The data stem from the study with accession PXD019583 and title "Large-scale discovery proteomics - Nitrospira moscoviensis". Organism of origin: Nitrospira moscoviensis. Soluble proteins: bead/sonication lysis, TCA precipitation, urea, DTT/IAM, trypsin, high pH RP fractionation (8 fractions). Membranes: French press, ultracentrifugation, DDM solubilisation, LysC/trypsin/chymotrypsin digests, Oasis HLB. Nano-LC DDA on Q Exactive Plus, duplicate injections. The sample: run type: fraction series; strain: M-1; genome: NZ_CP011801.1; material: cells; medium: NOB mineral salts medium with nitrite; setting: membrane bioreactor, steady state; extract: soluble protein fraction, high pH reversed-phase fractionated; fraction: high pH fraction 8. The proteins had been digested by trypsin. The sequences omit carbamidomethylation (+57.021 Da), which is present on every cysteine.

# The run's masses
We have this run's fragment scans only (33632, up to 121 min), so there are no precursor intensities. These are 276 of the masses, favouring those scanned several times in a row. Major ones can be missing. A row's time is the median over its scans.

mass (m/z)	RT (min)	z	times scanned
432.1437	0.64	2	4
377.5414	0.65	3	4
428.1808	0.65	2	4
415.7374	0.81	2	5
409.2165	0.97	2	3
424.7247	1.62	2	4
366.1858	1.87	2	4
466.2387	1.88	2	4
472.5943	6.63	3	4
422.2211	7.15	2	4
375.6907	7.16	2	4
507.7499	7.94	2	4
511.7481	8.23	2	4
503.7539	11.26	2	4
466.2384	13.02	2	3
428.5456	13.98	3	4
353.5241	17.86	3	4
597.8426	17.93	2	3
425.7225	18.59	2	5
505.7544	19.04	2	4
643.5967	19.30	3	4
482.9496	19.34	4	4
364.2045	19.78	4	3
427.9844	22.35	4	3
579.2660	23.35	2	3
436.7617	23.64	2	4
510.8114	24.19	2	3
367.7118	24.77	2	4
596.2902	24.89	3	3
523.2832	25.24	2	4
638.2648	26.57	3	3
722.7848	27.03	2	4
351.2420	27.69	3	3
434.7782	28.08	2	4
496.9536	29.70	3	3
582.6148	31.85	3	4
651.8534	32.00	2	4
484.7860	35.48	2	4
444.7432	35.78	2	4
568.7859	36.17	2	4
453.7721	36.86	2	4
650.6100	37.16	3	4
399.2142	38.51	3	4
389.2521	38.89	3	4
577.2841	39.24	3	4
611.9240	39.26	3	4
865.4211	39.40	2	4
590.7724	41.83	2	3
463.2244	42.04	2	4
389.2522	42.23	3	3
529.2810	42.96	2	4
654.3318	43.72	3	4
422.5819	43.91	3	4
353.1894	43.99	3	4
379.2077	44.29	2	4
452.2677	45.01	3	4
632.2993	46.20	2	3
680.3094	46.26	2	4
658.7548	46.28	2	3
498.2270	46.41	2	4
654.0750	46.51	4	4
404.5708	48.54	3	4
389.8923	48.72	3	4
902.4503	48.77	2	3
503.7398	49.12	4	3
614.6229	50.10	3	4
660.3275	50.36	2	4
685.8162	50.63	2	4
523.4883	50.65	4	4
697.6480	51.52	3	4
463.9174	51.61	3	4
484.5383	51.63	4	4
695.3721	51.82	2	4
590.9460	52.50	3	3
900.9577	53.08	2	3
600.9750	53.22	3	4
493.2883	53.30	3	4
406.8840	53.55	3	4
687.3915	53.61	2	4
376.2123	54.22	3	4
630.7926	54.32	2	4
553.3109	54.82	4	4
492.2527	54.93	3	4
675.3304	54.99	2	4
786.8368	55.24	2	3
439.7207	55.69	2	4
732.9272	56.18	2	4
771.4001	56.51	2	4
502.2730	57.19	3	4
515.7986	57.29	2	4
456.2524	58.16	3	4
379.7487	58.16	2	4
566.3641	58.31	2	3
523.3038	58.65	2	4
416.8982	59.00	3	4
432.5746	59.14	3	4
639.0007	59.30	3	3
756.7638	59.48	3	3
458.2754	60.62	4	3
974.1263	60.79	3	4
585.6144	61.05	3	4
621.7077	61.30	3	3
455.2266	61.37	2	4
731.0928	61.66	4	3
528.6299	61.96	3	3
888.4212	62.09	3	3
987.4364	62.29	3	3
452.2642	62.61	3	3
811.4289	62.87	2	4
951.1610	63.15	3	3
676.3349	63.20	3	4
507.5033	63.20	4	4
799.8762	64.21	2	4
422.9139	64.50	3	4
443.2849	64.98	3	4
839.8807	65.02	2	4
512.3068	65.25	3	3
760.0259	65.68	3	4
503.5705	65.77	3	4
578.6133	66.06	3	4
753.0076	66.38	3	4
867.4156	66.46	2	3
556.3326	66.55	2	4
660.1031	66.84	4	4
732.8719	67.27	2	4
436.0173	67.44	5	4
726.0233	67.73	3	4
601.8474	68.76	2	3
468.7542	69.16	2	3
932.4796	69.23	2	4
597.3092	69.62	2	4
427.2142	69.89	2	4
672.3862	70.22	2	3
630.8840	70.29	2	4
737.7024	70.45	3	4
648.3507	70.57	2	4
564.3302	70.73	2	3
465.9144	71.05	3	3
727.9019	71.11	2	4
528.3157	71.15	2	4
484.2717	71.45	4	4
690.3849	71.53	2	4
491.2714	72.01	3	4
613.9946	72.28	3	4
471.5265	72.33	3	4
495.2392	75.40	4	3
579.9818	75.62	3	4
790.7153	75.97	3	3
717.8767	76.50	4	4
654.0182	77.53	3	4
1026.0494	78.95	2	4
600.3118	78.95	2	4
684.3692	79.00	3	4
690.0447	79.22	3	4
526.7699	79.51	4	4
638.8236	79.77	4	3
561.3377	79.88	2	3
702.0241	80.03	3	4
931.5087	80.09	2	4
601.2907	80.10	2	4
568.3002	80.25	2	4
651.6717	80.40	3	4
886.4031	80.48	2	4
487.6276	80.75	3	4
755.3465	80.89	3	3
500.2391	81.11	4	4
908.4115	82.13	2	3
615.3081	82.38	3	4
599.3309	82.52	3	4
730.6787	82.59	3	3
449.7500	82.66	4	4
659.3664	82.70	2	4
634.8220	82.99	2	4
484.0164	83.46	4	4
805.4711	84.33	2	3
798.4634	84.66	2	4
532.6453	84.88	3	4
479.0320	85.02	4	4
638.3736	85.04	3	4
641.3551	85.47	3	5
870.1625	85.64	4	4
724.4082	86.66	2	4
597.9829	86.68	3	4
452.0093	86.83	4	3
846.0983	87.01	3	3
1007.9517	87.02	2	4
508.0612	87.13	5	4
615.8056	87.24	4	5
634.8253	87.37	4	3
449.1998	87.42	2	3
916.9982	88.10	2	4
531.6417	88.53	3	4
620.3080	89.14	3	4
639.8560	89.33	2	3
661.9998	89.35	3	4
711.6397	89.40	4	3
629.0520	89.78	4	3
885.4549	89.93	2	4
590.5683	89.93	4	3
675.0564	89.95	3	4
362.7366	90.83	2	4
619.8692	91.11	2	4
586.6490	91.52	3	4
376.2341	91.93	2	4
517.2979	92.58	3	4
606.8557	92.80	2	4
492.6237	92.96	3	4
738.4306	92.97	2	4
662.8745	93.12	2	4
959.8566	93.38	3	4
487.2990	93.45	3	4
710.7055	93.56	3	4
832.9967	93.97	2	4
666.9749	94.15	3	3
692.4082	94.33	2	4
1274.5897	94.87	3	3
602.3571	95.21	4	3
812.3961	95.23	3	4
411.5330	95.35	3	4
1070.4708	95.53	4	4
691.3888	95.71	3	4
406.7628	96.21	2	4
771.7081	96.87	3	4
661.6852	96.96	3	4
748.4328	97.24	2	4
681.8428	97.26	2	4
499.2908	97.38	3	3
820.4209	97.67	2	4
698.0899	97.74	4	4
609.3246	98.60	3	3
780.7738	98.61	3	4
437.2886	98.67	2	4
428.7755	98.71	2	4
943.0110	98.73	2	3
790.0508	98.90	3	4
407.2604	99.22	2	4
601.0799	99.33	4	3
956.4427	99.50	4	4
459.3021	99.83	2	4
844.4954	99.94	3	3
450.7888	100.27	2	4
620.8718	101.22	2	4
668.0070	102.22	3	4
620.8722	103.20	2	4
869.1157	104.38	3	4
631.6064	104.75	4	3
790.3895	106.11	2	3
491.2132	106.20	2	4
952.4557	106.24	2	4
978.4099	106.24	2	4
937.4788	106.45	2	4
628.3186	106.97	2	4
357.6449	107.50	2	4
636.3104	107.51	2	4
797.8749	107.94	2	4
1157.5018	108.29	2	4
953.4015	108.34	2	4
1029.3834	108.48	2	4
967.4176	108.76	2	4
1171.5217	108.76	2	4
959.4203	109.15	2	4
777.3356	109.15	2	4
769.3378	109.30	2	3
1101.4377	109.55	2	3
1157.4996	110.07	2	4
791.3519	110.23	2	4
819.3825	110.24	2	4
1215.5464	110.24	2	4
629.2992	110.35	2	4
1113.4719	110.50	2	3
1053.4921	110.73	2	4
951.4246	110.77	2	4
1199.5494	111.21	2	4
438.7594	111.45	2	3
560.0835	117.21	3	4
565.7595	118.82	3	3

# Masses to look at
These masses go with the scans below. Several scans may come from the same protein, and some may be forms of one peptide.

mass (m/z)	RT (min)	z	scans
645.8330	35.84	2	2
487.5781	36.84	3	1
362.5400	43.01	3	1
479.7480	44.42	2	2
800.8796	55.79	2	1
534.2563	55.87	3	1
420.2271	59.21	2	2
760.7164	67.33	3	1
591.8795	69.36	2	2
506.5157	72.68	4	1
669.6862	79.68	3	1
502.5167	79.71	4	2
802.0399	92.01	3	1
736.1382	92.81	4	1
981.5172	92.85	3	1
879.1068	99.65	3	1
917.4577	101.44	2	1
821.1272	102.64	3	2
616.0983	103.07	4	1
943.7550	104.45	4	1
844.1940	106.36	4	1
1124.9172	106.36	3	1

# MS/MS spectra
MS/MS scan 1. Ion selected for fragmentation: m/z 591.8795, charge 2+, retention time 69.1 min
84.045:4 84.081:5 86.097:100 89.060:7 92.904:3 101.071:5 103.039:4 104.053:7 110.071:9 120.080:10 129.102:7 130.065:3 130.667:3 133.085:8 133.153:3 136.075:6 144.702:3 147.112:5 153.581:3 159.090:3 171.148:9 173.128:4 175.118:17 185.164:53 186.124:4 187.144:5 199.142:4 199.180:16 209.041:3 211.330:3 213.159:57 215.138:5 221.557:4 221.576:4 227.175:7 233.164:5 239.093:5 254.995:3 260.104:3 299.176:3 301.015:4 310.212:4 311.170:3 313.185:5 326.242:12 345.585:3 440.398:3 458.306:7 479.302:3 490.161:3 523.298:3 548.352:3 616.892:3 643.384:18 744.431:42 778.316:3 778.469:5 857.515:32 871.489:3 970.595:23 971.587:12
Explained peaks:
84.05	immonium Q-NH3
86.10	immonium L/I
101.07	immonium Q
175.12	y1
185.16	a2
187.14	internal LT-CO
199.18	internal IL-CO
213.16	b2
215.14	internal LT
227.18	internal IL
326.24	b3
458.31	y4
643.38	y6
744.43	y7
857.52	y8
970.60	y9
Top candidate: LVILTGQGLLR - secure
Protein: NADH-quinone oxidoreductase (nuoG, A0A0K2G7Z6)

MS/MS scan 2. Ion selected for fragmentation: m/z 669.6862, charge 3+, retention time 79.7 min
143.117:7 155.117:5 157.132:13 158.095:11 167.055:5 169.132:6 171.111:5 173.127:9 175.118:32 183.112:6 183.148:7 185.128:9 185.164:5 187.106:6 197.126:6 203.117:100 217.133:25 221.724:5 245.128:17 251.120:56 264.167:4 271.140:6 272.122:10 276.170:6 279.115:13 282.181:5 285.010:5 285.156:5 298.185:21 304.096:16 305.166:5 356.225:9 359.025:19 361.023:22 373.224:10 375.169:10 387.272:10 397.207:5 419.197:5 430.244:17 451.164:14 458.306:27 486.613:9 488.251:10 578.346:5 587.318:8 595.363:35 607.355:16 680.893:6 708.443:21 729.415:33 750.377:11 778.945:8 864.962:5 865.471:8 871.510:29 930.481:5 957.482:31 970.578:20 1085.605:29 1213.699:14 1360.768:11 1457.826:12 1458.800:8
Explained peaks:
157.13	internal AL-CO
158.10	y1-NH3
169.13	internal VP-CO
175.12	y1
185.13	internal AL
197.13	internal VP
217.13	internal PF-CO
245.13	internal PF
251.12	a2
272.12	internal GDV
276.17	internal FK
279.12	b2
298.19	y5^2+
304.10	internal MGD
373.22	internal PFK
387.27	y3
451.16	b4
458.31	y4
488.25	internal PFKD
578.35	y5-NH3
587.32	internal PFKDV
595.36	y5
607.36	y10^2+
680.89	y11^2+
708.44	y6
729.42	y12^2+
750.38	internal PFKDVY
778.95	y13^2+
864.96	y15^2+
865.47	y15^2+ M+1
871.51	y7
930.48	y16^2+
970.58	y8
1085.61	y9
1213.70	y10
1360.77	y11
1457.83	y12
Top candidate: FMGDVPFKDVYIHALVR - secure
Protein: Valine--tRNA ligase (valS, A0A0K2GDE5)

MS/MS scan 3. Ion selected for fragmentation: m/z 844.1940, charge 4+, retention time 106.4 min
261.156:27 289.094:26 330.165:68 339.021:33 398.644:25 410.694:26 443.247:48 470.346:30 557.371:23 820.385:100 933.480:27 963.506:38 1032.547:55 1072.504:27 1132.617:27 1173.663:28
Explained peaks:
289.09	internal CQ
330.17	b3
410.69	y8^2+
443.25	b4
820.39	y8
933.48	y9
963.51	y19^2+
1032.55	y10
Top candidate: TLDLLVCQELFLTETAALAHVVLPAASSMEK isolated at M+3 - uncertain
Protein: NADH-quinone oxidoreductase (nuoG, A0A0K2G7Z6), if the peptide is right

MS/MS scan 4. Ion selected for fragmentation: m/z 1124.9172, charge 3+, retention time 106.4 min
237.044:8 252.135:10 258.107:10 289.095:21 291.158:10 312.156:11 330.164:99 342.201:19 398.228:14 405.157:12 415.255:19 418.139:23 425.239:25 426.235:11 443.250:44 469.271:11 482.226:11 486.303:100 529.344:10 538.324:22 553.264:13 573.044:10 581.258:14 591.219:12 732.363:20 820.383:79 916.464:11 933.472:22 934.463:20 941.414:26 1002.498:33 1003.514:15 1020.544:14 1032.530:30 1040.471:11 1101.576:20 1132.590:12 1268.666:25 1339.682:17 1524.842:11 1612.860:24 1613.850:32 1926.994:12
Explained peaks:
312.16	b3-H2O
330.16	b3
342.20	internal LDL
415.26	a4
425.24	b4-H2O
443.25	b4
538.32	b5-H2O
581.26	y5
820.38	y8
933.47	y9
1032.53	y10
1268.67	y12
1339.68	y13
Top candidate: TLDLLVCQ(deam)ELFLTETAALAHVVLPAASSMEK isolated at M+1 - uncertain; TLDLLVCQELFLTETAALAHVVLPAASSMEK isolated at M+2 - outside chance
Protein: NADH-quinone oxidoreductase (nuoG, A0A0K2G7Z6)

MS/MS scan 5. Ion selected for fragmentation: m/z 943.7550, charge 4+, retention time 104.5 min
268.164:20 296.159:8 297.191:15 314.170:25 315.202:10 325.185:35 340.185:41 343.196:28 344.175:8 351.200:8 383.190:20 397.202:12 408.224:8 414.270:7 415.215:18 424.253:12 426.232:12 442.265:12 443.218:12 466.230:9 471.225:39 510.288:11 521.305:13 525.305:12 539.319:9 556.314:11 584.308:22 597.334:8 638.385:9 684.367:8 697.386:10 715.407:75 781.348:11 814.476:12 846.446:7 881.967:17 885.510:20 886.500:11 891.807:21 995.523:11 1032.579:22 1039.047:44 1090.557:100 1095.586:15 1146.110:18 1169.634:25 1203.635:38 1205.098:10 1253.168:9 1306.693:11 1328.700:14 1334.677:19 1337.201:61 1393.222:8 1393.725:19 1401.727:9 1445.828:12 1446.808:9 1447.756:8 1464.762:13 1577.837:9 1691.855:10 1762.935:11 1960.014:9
Explained peaks:
268.16	internal PAV
296.16	internal IEA-H2O
314.17	internal IEA
315.20	a4
325.19	b4-H2O
340.19	internal LEP
343.20	b4
383.19	internal PAVD
414.27	a5
415.22	internal TIEA
424.25	b5-H2O
442.27	b5
525.31	b6-H2O
638.39	b7-H2O
715.41	y6
814.48	y7
846.45	y15^2+
881.97	y16^2+
885.51	y8
891.81	y25^3+
995.52	y18^2+
1032.58	y9
1039.05	y19^2+
1095.59	y20^2+
1146.11	y21^2+
1169.63	y10
1203.64	y22^2+
1253.17	y23^2+
1306.69	y11
1328.70	y25-NH3^2+
1337.20	y25^2+
1393.22	y26-NH3^2+
1393.73	y12
1401.73	y26^2+
1464.76	y13
1577.84	y14
1762.94	y16
Top candidate: GATLVTIEALEPAVDTISNIANLASHHFAVPTTQLR isolated at M+1 - secure
Protein: NADH-quinone oxidoreductase (nuoG, A0A0K2G7Z6)

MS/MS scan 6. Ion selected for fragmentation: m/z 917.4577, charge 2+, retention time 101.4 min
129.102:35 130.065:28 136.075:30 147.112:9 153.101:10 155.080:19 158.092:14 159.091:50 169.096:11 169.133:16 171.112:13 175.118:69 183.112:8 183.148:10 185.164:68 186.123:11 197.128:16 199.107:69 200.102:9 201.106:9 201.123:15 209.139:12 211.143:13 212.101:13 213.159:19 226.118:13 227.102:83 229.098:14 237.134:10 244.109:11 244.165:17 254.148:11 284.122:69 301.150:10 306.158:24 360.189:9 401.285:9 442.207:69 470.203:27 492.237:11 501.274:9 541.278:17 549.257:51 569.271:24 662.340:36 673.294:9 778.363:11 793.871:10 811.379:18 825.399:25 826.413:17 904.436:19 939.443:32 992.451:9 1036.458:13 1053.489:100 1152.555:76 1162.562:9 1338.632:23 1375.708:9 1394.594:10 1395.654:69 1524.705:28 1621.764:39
Explained peaks:
136.08	immonium Y
158.09	y1-NH3
159.09	immonium W
171.11	internal LG
175.12	y1
183.15	internal IP-CO
185.16	a2
199.11	internal PE-CO
211.14	internal IP
213.16	b2
227.10	internal PE
244.11	internal GW
284.12	internal PEG
306.16	y2
470.20	internal PEGW
492.24	y3
549.26	y4
569.27	internal PEGWV
662.34	y5
811.38	y13^2+
825.40	y6
939.44	y7
1036.46	y8-NH3
1053.49	y8
1152.56	y9
1338.63	y10
1395.65	y11
1524.71	y12
1621.76	y13
Top candidate: VIPEGWVNNYLGWMR - secure
Protein: Valine--tRNA ligase (valS, A0A0K2GDE5)

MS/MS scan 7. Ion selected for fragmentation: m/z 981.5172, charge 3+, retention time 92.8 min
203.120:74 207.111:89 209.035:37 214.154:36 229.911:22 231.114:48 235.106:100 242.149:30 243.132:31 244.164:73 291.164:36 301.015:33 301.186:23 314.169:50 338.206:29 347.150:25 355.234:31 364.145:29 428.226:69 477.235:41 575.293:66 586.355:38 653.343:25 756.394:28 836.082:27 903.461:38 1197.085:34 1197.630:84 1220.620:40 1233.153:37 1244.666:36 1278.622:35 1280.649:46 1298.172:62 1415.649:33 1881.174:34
Explained peaks:
207.11	a2
235.11	b2
291.16	y3
314.17	internal AIE
428.23	y4
477.24	b4
575.29	y5
903.46	y8
1197.63	y22^2+
1233.15	y23^2+
1244.67	y11
Top candidate: YAIEAPVSRPDGTVQLELVQSLFHSGK isolated at M+1 - probable
Protein: NADH-quinone oxidoreductase (nuoG, A0A0K2G7Z6)

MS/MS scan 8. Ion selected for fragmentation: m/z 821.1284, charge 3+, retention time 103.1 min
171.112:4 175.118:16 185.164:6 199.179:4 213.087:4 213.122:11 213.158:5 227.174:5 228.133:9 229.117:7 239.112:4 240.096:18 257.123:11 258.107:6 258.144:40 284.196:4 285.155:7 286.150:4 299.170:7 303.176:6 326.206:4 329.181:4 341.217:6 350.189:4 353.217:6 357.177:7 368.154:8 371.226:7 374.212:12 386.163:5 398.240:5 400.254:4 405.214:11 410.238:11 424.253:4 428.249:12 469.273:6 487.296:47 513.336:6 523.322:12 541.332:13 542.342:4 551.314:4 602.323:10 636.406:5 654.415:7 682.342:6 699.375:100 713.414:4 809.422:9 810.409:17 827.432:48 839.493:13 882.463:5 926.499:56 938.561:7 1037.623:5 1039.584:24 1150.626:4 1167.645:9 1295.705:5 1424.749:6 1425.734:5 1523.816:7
Explained peaks:
171.11	internal AV
175.12	y1
185.16	internal VL-CO
199.18	internal LL-CO
213.09	internal PD
213.16	internal VL
227.17	internal LL
228.13	internal LN
229.12	internal VE
240.10	internal EQ-H2O
257.12	internal QQ
258.11	internal EQ
258.14	b3
284.20	internal AVL
285.16	internal NAV
286.15	y2-NH3
299.17	internal LNA
303.18	y2
341.22	internal LLN
350.19	y6^2+
353.22	b4-H2O
357.18	internal VEQ
368.15	internal EQQ-H2O
371.23	b4
374.21	y3
386.16	internal EQQ
398.24	internal GLLN
400.25	a5
405.21	y7-H2O^2+
410.24	b5-H2O
428.25	b5
469.27	internal QQLV
487.30	y4
513.34	a6
523.32	b6-H2O
541.33	b6
602.32	y5
636.41	b7-H2O
654.42	b7
682.34	y6-NH3
699.38	y6
809.42	y7-H2O
810.41	y7-NH3
827.43	y7
839.49	b9
926.50	y8
938.56	b10
1037.62	b11
1039.58	y9
1150.63	y10-NH3
1167.65	y10
1295.71	y11
1424.75	y12
1523.82	y13
Top candidate: SAVLGLLNAVVEQQLVQPDLAQR - secure
Protein: NADH-quinone oxidoreductase (nuoG, A0A0K2G7Z6)

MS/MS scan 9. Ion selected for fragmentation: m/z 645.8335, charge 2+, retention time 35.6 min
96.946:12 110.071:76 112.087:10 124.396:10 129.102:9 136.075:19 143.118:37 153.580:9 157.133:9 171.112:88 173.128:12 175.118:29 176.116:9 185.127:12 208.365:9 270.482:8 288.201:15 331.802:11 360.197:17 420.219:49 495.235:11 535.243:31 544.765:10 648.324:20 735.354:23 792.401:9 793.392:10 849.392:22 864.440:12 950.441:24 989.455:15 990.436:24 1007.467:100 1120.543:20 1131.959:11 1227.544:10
Explained peaks:
112.09	immonium R-NH3
143.12	a2
157.13	internal AI-CO
171.11	b2
175.12	y1
185.13	internal AI
420.22	y4
495.24	y10-H2O^2+
535.24	y5
648.32	y6
735.35	y7
849.39	y8
950.44	y9
989.46	y10-H2O
990.44	y10-NH3
1007.47	y10
1120.54	y11
Top candidate: VAIGTNSLDSSAR - secure
Protein: NADH-quinone oxidoreductase (nuoG, A0A0K2G7Z6)

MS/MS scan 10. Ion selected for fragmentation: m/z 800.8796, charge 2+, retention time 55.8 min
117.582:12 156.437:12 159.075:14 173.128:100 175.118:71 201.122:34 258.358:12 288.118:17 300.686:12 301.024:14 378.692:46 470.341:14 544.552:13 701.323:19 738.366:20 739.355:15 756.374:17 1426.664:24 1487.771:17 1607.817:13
Explained peaks:
159.08	internal TG
173.13	a2
175.12	y1
201.12	b2
288.12	internal TGE
738.37	y5-H2O
739.36	y5-NH3
756.37	y5
1426.66	b12
Top candidate: TVTGELEDYRFDR - probable
Protein: Valine--tRNA ligase (valS, A0A0K2GDE5)

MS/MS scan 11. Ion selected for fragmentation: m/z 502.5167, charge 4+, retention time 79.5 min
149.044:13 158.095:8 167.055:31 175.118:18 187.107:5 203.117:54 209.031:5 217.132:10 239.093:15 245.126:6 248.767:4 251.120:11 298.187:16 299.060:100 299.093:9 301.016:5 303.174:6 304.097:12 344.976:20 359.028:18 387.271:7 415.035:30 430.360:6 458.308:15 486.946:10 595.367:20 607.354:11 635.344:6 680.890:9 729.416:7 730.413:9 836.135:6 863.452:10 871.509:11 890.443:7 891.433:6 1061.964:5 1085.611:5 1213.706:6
The same neutral mass as scan 2, in a different charge state and at about the same time. Shared peaks include that scan's y5, y5^2+, y7, y9, y10, y10^2+, y11^2+ and y12^2+.
Explained peaks:
158.10	y1-NH3
175.12	y1
251.12	a2
298.19	y5^2+
304.10	internal MGD
387.27	y3
458.31	y4
595.37	y5
607.35	y10^2+
680.89	y11^2+
729.42	y12^2+
871.51	y7
1085.61	y9
1213.71	y10
Top candidate: FMGDVPFKDVYIHALVR - secure
Protein: Valine--tRNA ligase (valS, A0A0K2GDE5)

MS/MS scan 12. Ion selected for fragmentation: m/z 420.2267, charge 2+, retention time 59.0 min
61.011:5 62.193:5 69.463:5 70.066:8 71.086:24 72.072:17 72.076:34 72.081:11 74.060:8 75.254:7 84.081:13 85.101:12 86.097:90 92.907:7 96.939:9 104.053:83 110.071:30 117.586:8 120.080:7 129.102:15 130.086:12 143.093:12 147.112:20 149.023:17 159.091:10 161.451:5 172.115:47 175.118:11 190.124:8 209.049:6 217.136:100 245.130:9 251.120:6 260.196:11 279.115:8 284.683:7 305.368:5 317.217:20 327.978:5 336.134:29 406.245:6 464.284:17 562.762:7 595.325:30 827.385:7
Explained peaks:
84.08	immonium K-NH3
86.10	immonium L/I
104.05	immonium M
120.08	immonium F
129.10	y1-H2O
130.09	y1-NH3
147.11	y1
217.14	a2
245.13	b2
251.12	internal MF-CO
260.20	y2
279.12	internal MF
317.22	y3
336.13	internal MFG
464.28	y4
595.33	y5
Top candidate: MIMFGLK - secure
Protein: Valine--tRNA ligase (valS, A0A0K2GDE5)

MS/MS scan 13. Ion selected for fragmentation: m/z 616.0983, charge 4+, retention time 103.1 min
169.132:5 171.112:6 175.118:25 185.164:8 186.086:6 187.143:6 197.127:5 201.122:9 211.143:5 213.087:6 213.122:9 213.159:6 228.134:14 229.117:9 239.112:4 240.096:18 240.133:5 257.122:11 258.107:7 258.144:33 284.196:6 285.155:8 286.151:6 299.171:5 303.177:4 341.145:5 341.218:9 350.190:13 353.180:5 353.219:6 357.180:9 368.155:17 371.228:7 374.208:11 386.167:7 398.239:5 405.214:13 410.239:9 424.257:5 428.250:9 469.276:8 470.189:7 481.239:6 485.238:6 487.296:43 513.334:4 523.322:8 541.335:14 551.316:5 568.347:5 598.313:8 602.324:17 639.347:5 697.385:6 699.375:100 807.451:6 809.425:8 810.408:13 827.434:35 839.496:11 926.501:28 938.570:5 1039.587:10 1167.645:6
The same neutral mass as scan 8, at another charge and at about the same time. The peaks in common include scan 8's y4, y5, y6, y6^2+, y7, y8, y9 and y10.
Explained peaks:
171.11	internal AV
175.12	y1
185.16	internal VL-CO
186.09	internal NA
201.12	internal VE-CO
213.09	internal PD
213.16	internal VL
228.13	internal LN
229.12	internal VE
240.10	internal EQ-H2O
240.13	b3-H2O
257.12	internal QQ
258.11	internal EQ
258.14	b3
284.20	internal AVL
285.16	internal NAV
286.15	y2-NH3
299.17	internal LNA
303.18	y2
341.15	internal QPD
341.22	internal LLN
350.19	y6^2+
353.22	b4-H2O
368.16	internal EQQ-H2O
371.23	b4
374.21	y3
386.17	internal EQQ
398.24	internal GLLN
405.21	y7-H2O^2+
410.24	b5-H2O
428.25	b5
469.28	internal QQLV
487.30	y4
523.32	b6-H2O
541.34	b6
602.32	y5
639.35	y11-H2O^2+
699.38	y6
809.43	y7-H2O
810.41	y7-NH3
827.43	y7
839.50	b9
926.50	y8
938.57	b10
1039.59	y9
1167.65	y10
Top candidate: SAVLGLLNAVVEQQLVQPDLAQR - secure
Protein: NADH-quinone oxidoreductase (nuoG, A0A0K2G7Z6)

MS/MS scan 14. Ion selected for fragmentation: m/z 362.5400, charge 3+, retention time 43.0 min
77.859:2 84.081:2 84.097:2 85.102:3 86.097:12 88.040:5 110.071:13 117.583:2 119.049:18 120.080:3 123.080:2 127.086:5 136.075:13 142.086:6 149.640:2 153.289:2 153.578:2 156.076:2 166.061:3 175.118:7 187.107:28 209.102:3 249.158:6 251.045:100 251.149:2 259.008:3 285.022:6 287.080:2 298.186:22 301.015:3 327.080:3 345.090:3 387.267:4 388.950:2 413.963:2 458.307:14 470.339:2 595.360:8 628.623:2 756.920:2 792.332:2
Against scan 2, this peptide measures about 921.44 Da lighter. The peaks in common include scan 2's y1, y3, y4, y5 and y5^2+.
Explained peaks:
86.10	immonium L/I
88.04	a1
110.07	immonium H
136.08	immonium Y
175.12	y1
187.11	a2
298.19	y5^2+
387.27	y3
458.31	y4
595.36	y5
Top candidate: DVYIHALVR - secure
Protein: Valine--tRNA ligase (valS, A0A0K2GDE5)

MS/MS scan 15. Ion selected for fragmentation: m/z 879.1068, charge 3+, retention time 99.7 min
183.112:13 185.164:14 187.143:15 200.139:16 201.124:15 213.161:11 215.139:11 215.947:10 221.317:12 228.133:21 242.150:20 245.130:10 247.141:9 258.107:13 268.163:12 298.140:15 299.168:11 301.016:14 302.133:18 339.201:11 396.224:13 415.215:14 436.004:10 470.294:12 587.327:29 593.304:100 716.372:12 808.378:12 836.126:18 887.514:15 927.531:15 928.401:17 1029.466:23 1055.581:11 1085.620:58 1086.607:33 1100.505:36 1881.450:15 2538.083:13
Explained peaks:
183.11	b2-H2O
201.12	b2
242.15	internal AIG
268.16	internal PAV
302.13	internal TEA
396.22	internal PAVQ
593.30	y5
1029.47	y9
1100.51	y10
Top candidate: VTEALQAIGWPAVQAATGYDPSAYR - uncertain
Protein: NADH-quinone oxidoreductase (nuoG, A0A0K2G7Z6), if the peptide is right

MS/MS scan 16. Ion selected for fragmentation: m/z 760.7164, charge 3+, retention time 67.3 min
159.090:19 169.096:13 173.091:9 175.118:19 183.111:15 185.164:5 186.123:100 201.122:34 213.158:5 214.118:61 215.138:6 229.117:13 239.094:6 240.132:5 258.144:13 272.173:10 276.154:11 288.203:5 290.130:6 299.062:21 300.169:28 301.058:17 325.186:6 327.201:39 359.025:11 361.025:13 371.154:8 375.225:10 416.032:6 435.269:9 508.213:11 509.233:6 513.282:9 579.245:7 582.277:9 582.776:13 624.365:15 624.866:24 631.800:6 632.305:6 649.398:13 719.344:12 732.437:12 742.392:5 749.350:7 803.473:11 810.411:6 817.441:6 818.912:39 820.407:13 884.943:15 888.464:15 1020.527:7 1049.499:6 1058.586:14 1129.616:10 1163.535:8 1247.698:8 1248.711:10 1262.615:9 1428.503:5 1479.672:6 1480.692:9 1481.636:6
Explained peaks:
159.09	immonium W
173.09	internal AT
185.16	internal VL-CO
186.12	a2
201.12	internal VE-CO
213.16	internal VL
214.12	b2
229.12	internal VE
258.14	y2-H2O
272.17	internal LW-CO
276.15	y2
300.17	internal LW
327.20	b3
371.15	internal PGTD
375.23	y3
508.21	internal PGTDH
513.28	b4
810.41	y16-NH3^2+
817.44	y7
818.91	y16^2+
888.46	y8
1058.59	y10
1129.62	y11
Top candidate: NVLWMPGTDHAGIATQNVVEK - secure
Protein: Valine--tRNA ligase (valS, A0A0K2GDE5)

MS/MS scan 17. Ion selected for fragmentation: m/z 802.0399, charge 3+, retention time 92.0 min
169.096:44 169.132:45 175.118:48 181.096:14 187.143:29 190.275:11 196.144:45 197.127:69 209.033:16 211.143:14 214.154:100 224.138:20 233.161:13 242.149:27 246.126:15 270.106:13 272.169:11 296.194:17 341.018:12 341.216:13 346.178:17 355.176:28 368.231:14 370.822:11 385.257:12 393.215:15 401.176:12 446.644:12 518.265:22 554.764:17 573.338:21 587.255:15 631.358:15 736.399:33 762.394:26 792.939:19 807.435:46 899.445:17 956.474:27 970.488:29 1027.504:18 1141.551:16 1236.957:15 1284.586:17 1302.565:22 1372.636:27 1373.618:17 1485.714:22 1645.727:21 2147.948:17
Explained peaks:
175.12	y1
214.15	a2
224.14	b2-H2O
242.15	b2
346.18	y3
355.18	internal PAW
393.22	b4-NH3
518.27	y5
631.36	y6
762.39	y7
899.45	y8
956.47	y9
1027.50	y10
1141.55	y11
1372.64	y13
1485.71	y14
1645.73	y15
Top candidate: QIPAWYCLACNAGHMITAGNR - secure
Protein: Valine--tRNA ligase (valS, A0A0K2GDE5)

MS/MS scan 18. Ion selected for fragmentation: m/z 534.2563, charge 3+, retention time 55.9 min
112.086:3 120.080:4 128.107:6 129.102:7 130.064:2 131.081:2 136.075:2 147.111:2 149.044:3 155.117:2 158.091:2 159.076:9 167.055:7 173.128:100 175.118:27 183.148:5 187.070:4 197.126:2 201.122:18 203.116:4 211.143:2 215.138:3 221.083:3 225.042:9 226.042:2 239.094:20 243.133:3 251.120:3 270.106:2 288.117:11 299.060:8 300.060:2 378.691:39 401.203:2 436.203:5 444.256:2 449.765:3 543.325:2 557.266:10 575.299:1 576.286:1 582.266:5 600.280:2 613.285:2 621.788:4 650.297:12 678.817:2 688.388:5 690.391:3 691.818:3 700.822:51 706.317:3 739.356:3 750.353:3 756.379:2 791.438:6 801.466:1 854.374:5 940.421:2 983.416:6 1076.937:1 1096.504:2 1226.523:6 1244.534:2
The same neutral mass as scan 10, at another charge and at about the same time. The peaks in common include scan 10's b2, y1 and y5.
Explained peaks:
112.09	immonium R-NH3
120.08	immonium F
131.08	internal TG-CO
136.08	immonium Y
158.09	y1-NH3
159.08	internal TG
173.13	a2
175.12	y1
187.07	internal GE
201.12	b2
215.14	internal EL-CO
243.13	internal EL
270.11	internal TGE-H2O
288.12	internal TGE
378.69	y5^2+
401.20	internal TGEL
436.20	y6^2+
557.27	y8^2+
575.30	y4-H2O
576.29	y4-NH3
582.27	internal DYRF
621.79	y9^2+
650.30	y10^2+
691.82	y11-H2O^2+
700.82	y11^2+
750.35	y12^2+
756.38	y5
854.37	y6-NH3
983.42	y7-NH3
1096.50	y8-NH3
Top candidate: TVTGELEDYRFDR - secure
Protein: Valine--tRNA ligase (valS, A0A0K2GDE5)

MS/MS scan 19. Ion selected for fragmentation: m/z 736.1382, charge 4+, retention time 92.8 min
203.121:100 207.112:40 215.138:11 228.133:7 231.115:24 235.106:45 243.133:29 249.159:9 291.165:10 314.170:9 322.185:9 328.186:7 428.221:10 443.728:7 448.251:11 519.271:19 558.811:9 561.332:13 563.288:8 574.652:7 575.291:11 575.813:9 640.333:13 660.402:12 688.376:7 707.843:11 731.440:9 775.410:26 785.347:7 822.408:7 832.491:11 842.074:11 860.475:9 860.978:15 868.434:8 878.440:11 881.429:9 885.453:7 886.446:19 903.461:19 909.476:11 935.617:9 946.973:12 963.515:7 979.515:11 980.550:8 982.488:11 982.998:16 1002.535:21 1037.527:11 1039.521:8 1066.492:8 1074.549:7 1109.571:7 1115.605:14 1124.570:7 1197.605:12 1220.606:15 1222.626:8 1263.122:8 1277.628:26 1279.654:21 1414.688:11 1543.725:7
Explained peaks:
207.11	a2
235.11	b2
291.17	y3
314.17	internal AIE
428.22	y4
443.73	y8-NH3^2+
575.29	y5
688.38	y6
775.41	y7
885.45	y8-H2O
886.45	y8-NH3
903.46	y8
1002.54	y9
1115.61	y10
Top candidate: YAIEAPVSRPDGTVQLELVQSLFHSGK - probable
Protein: NADH-quinone oxidoreductase (nuoG, A0A0K2G7Z6)
Probably co-isolated: MVANMDEALAHIVEHGPCMTAVIATTR (4+, m/z 735.35): b2 231.12, y4 448.25, y5 561.33, y6 660.40, y7 731.44, y8 832.49, y11 1220.61, y12 1277.63, y13 1414.69, y14 1543.73

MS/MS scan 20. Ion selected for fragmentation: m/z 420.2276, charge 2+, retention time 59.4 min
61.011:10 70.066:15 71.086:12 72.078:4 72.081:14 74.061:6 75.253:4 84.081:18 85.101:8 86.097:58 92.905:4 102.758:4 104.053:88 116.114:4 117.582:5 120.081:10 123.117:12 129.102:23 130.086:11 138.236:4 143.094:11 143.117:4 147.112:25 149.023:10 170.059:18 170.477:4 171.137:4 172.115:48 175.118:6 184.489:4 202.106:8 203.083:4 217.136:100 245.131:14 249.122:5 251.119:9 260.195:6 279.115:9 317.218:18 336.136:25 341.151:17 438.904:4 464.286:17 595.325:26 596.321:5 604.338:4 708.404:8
The same precursor as scan 12 and at about the same time. Recurring here: that scan's b2, y1, y2, y3, y4 and y5.
Explained peaks:
84.08	immonium K-NH3
86.10	immonium L/I
104.05	immonium M
120.08	immonium F
129.10	y1-H2O
130.09	y1-NH3
147.11	y1
217.14	a2
245.13	b2
251.12	internal MF-CO
260.20	y2
279.12	internal MF
317.22	y3
336.14	internal MFG
464.29	y4
595.33	y5
708.40	y6
Top candidate: MIMFGLK - secure
Protein: Valine--tRNA ligase (valS, A0A0K2GDE5)

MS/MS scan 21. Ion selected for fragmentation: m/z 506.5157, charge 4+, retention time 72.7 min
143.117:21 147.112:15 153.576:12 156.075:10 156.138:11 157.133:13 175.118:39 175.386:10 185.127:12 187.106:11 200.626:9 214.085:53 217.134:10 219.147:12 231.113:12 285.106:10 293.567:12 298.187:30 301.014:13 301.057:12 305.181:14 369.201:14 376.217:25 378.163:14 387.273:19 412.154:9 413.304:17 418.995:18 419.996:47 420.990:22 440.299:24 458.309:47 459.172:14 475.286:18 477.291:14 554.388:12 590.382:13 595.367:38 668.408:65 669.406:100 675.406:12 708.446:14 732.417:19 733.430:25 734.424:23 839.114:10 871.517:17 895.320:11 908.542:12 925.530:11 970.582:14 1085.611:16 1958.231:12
Against scan 11, the neutral mass is about 16.00 Da heavier. Recurring here: that scan's y1, y3, y4, y5, y5^2+, y7 and y9.
Explained peaks:
175.12	y1
231.11	b2-CH4SO
298.19	y5^2+
378.16	internal DVY
387.27	y3
458.31	y4
595.37	y5
708.45	y6
871.52	y7
970.58	y8
1085.61	y9
Top candidate: FM(ox)GDVPFKDVYIHALVR - secure
Protein: Valine--tRNA ligase (valS, A0A0K2GDE5)
Probably co-isolated: RVIALDLGSLVAGTK (3+, m/z 504.97): y1 147.11, y3 305.18, y4 376.22, b4 440.30, y5 475.29, b6 668.41, y7 675.41

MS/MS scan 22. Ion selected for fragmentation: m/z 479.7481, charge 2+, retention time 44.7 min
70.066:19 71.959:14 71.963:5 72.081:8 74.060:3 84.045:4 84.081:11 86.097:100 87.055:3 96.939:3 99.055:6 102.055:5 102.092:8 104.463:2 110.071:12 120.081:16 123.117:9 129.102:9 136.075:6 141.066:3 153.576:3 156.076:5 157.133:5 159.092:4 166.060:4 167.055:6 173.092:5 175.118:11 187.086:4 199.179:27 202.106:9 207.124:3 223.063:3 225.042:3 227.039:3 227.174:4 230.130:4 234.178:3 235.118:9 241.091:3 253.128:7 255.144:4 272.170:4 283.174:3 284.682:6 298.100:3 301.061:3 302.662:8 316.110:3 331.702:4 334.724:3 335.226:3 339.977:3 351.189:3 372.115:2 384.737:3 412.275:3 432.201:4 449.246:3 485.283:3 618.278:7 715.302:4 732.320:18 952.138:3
Explained peaks:
70.07	immonium P
86.10	immonium L/I
87.06	immonium N
159.09	immonium W
175.12	y1
199.18	a2
227.17	b2
255.14	y2-NH3
272.17	y2
432.20	y3
618.28	y4
732.32	y5
Top candidate: LINWCPR - secure
Protein: Valine--tRNA ligase (valS, A0A0K2GDE5)

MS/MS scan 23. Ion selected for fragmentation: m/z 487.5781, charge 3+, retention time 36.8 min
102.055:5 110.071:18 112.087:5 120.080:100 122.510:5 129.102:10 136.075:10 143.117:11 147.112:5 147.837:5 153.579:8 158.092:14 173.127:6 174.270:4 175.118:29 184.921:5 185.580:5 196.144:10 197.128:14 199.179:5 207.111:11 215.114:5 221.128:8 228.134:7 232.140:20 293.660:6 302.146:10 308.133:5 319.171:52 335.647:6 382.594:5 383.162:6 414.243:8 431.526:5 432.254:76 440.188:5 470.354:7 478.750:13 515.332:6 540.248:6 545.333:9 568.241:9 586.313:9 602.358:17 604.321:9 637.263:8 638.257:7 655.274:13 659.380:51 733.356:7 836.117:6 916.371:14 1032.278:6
Explained peaks:
110.07	immonium H
112.09	immonium R-NH3
120.08	immonium F
158.09	y1-NH3
175.12	y1
215.11	y2-NH3
228.13	internal GGL
232.14	y2
302.15	y3-NH3
308.13	b3-H2O
319.17	y3
383.16	b4
414.24	y4-H2O
432.25	y4
440.19	b5
540.25	a6
545.33	y5
568.24	b6
602.36	y6
637.26	b7-H2O
638.26	b7-NH3
655.27	b7
659.38	y7
916.37	b10
Top candidate: STHGGQSFGGLISGR - secure
Protein: NADH-quinone oxidoreductase (nuoG, A0A0K2G7Z6)

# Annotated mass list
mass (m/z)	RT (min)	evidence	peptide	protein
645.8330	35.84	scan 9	VAIGTNSLDSSAR	nuoG
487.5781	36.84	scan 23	STHGGQSFGGLISGR	nuoG
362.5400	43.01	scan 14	DVYIHALVR	valS
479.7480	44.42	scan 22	LINWCPR	valS
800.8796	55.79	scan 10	TVTGELEDYRFDR	valS
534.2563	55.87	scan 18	TVTGELEDYRFDR	valS
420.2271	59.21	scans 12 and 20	MIMFGLK	valS
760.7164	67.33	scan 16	NVLWMPGTDHAGIATQNVVEK	valS
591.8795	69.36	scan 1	LVILTGQGLLR	nuoG
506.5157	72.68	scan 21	FM(ox)GDVPFKDVYIHALVR	valS
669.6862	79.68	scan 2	FMGDVPFKDVYIHALVR	valS
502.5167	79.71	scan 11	FMGDVPFKDVYIHALVR	valS
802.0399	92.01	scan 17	QIPAWYCLACNAGHMITAGNR	valS
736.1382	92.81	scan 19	YAIEAPVSRPDGTVQLELVQSLFHSGK	nuoG
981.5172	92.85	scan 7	YAIEAPVSRPDGTVQLELVQSLFHSGK isolated at M+1	nuoG
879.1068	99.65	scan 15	VTEALQAIGWPAVQAATGYDPSAYR (uncertain)	nuoG, if the peptide is right
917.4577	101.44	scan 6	VIPEGWVNNYLGWMR	valS
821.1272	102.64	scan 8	SAVLGLLNAVVEQQLVQPDLAQR	nuoG
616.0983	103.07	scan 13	SAVLGLLNAVVEQQLVQPDLAQR	nuoG
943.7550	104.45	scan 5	GATLVTIEALEPAVDTISNIANLASHHFAVPTTQLR isolated at M+1	nuoG
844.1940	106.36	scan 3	TLDLLVCQELFLTETAALAHVVLPAASSMEK isolated at M+3 (uncertain)	nuoG, if the peptide is right
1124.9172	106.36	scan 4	TLDLLVCQ(deam)ELFLTETAALAHVVLPAASSMEK isolated at M+1 (uncertain)	nuoG

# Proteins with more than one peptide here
- Scans 1, 4, 5, 7, 8, 9, 13, 19 and 23: 7 peptides of NADH-quinone oxidoreductase (nuoG, A0A0K2G7Z6). These scans cover residues 310-324, 339-351, 409-467, 511-521, 640-670 and 764-790 of its 887 residues. Scans 3 and 15 may belong here too.
- Scans 2, 6, 10, 11, 12, 14, 16, 17, 18, 20, 21 and 22: 8 peptides of Valine--tRNA ligase (valS, A0A0K2GDE5). These scans cover residues 77-97, 176-182, 397-411, 427-447, 527-550 and 650-662 of its 913 residues.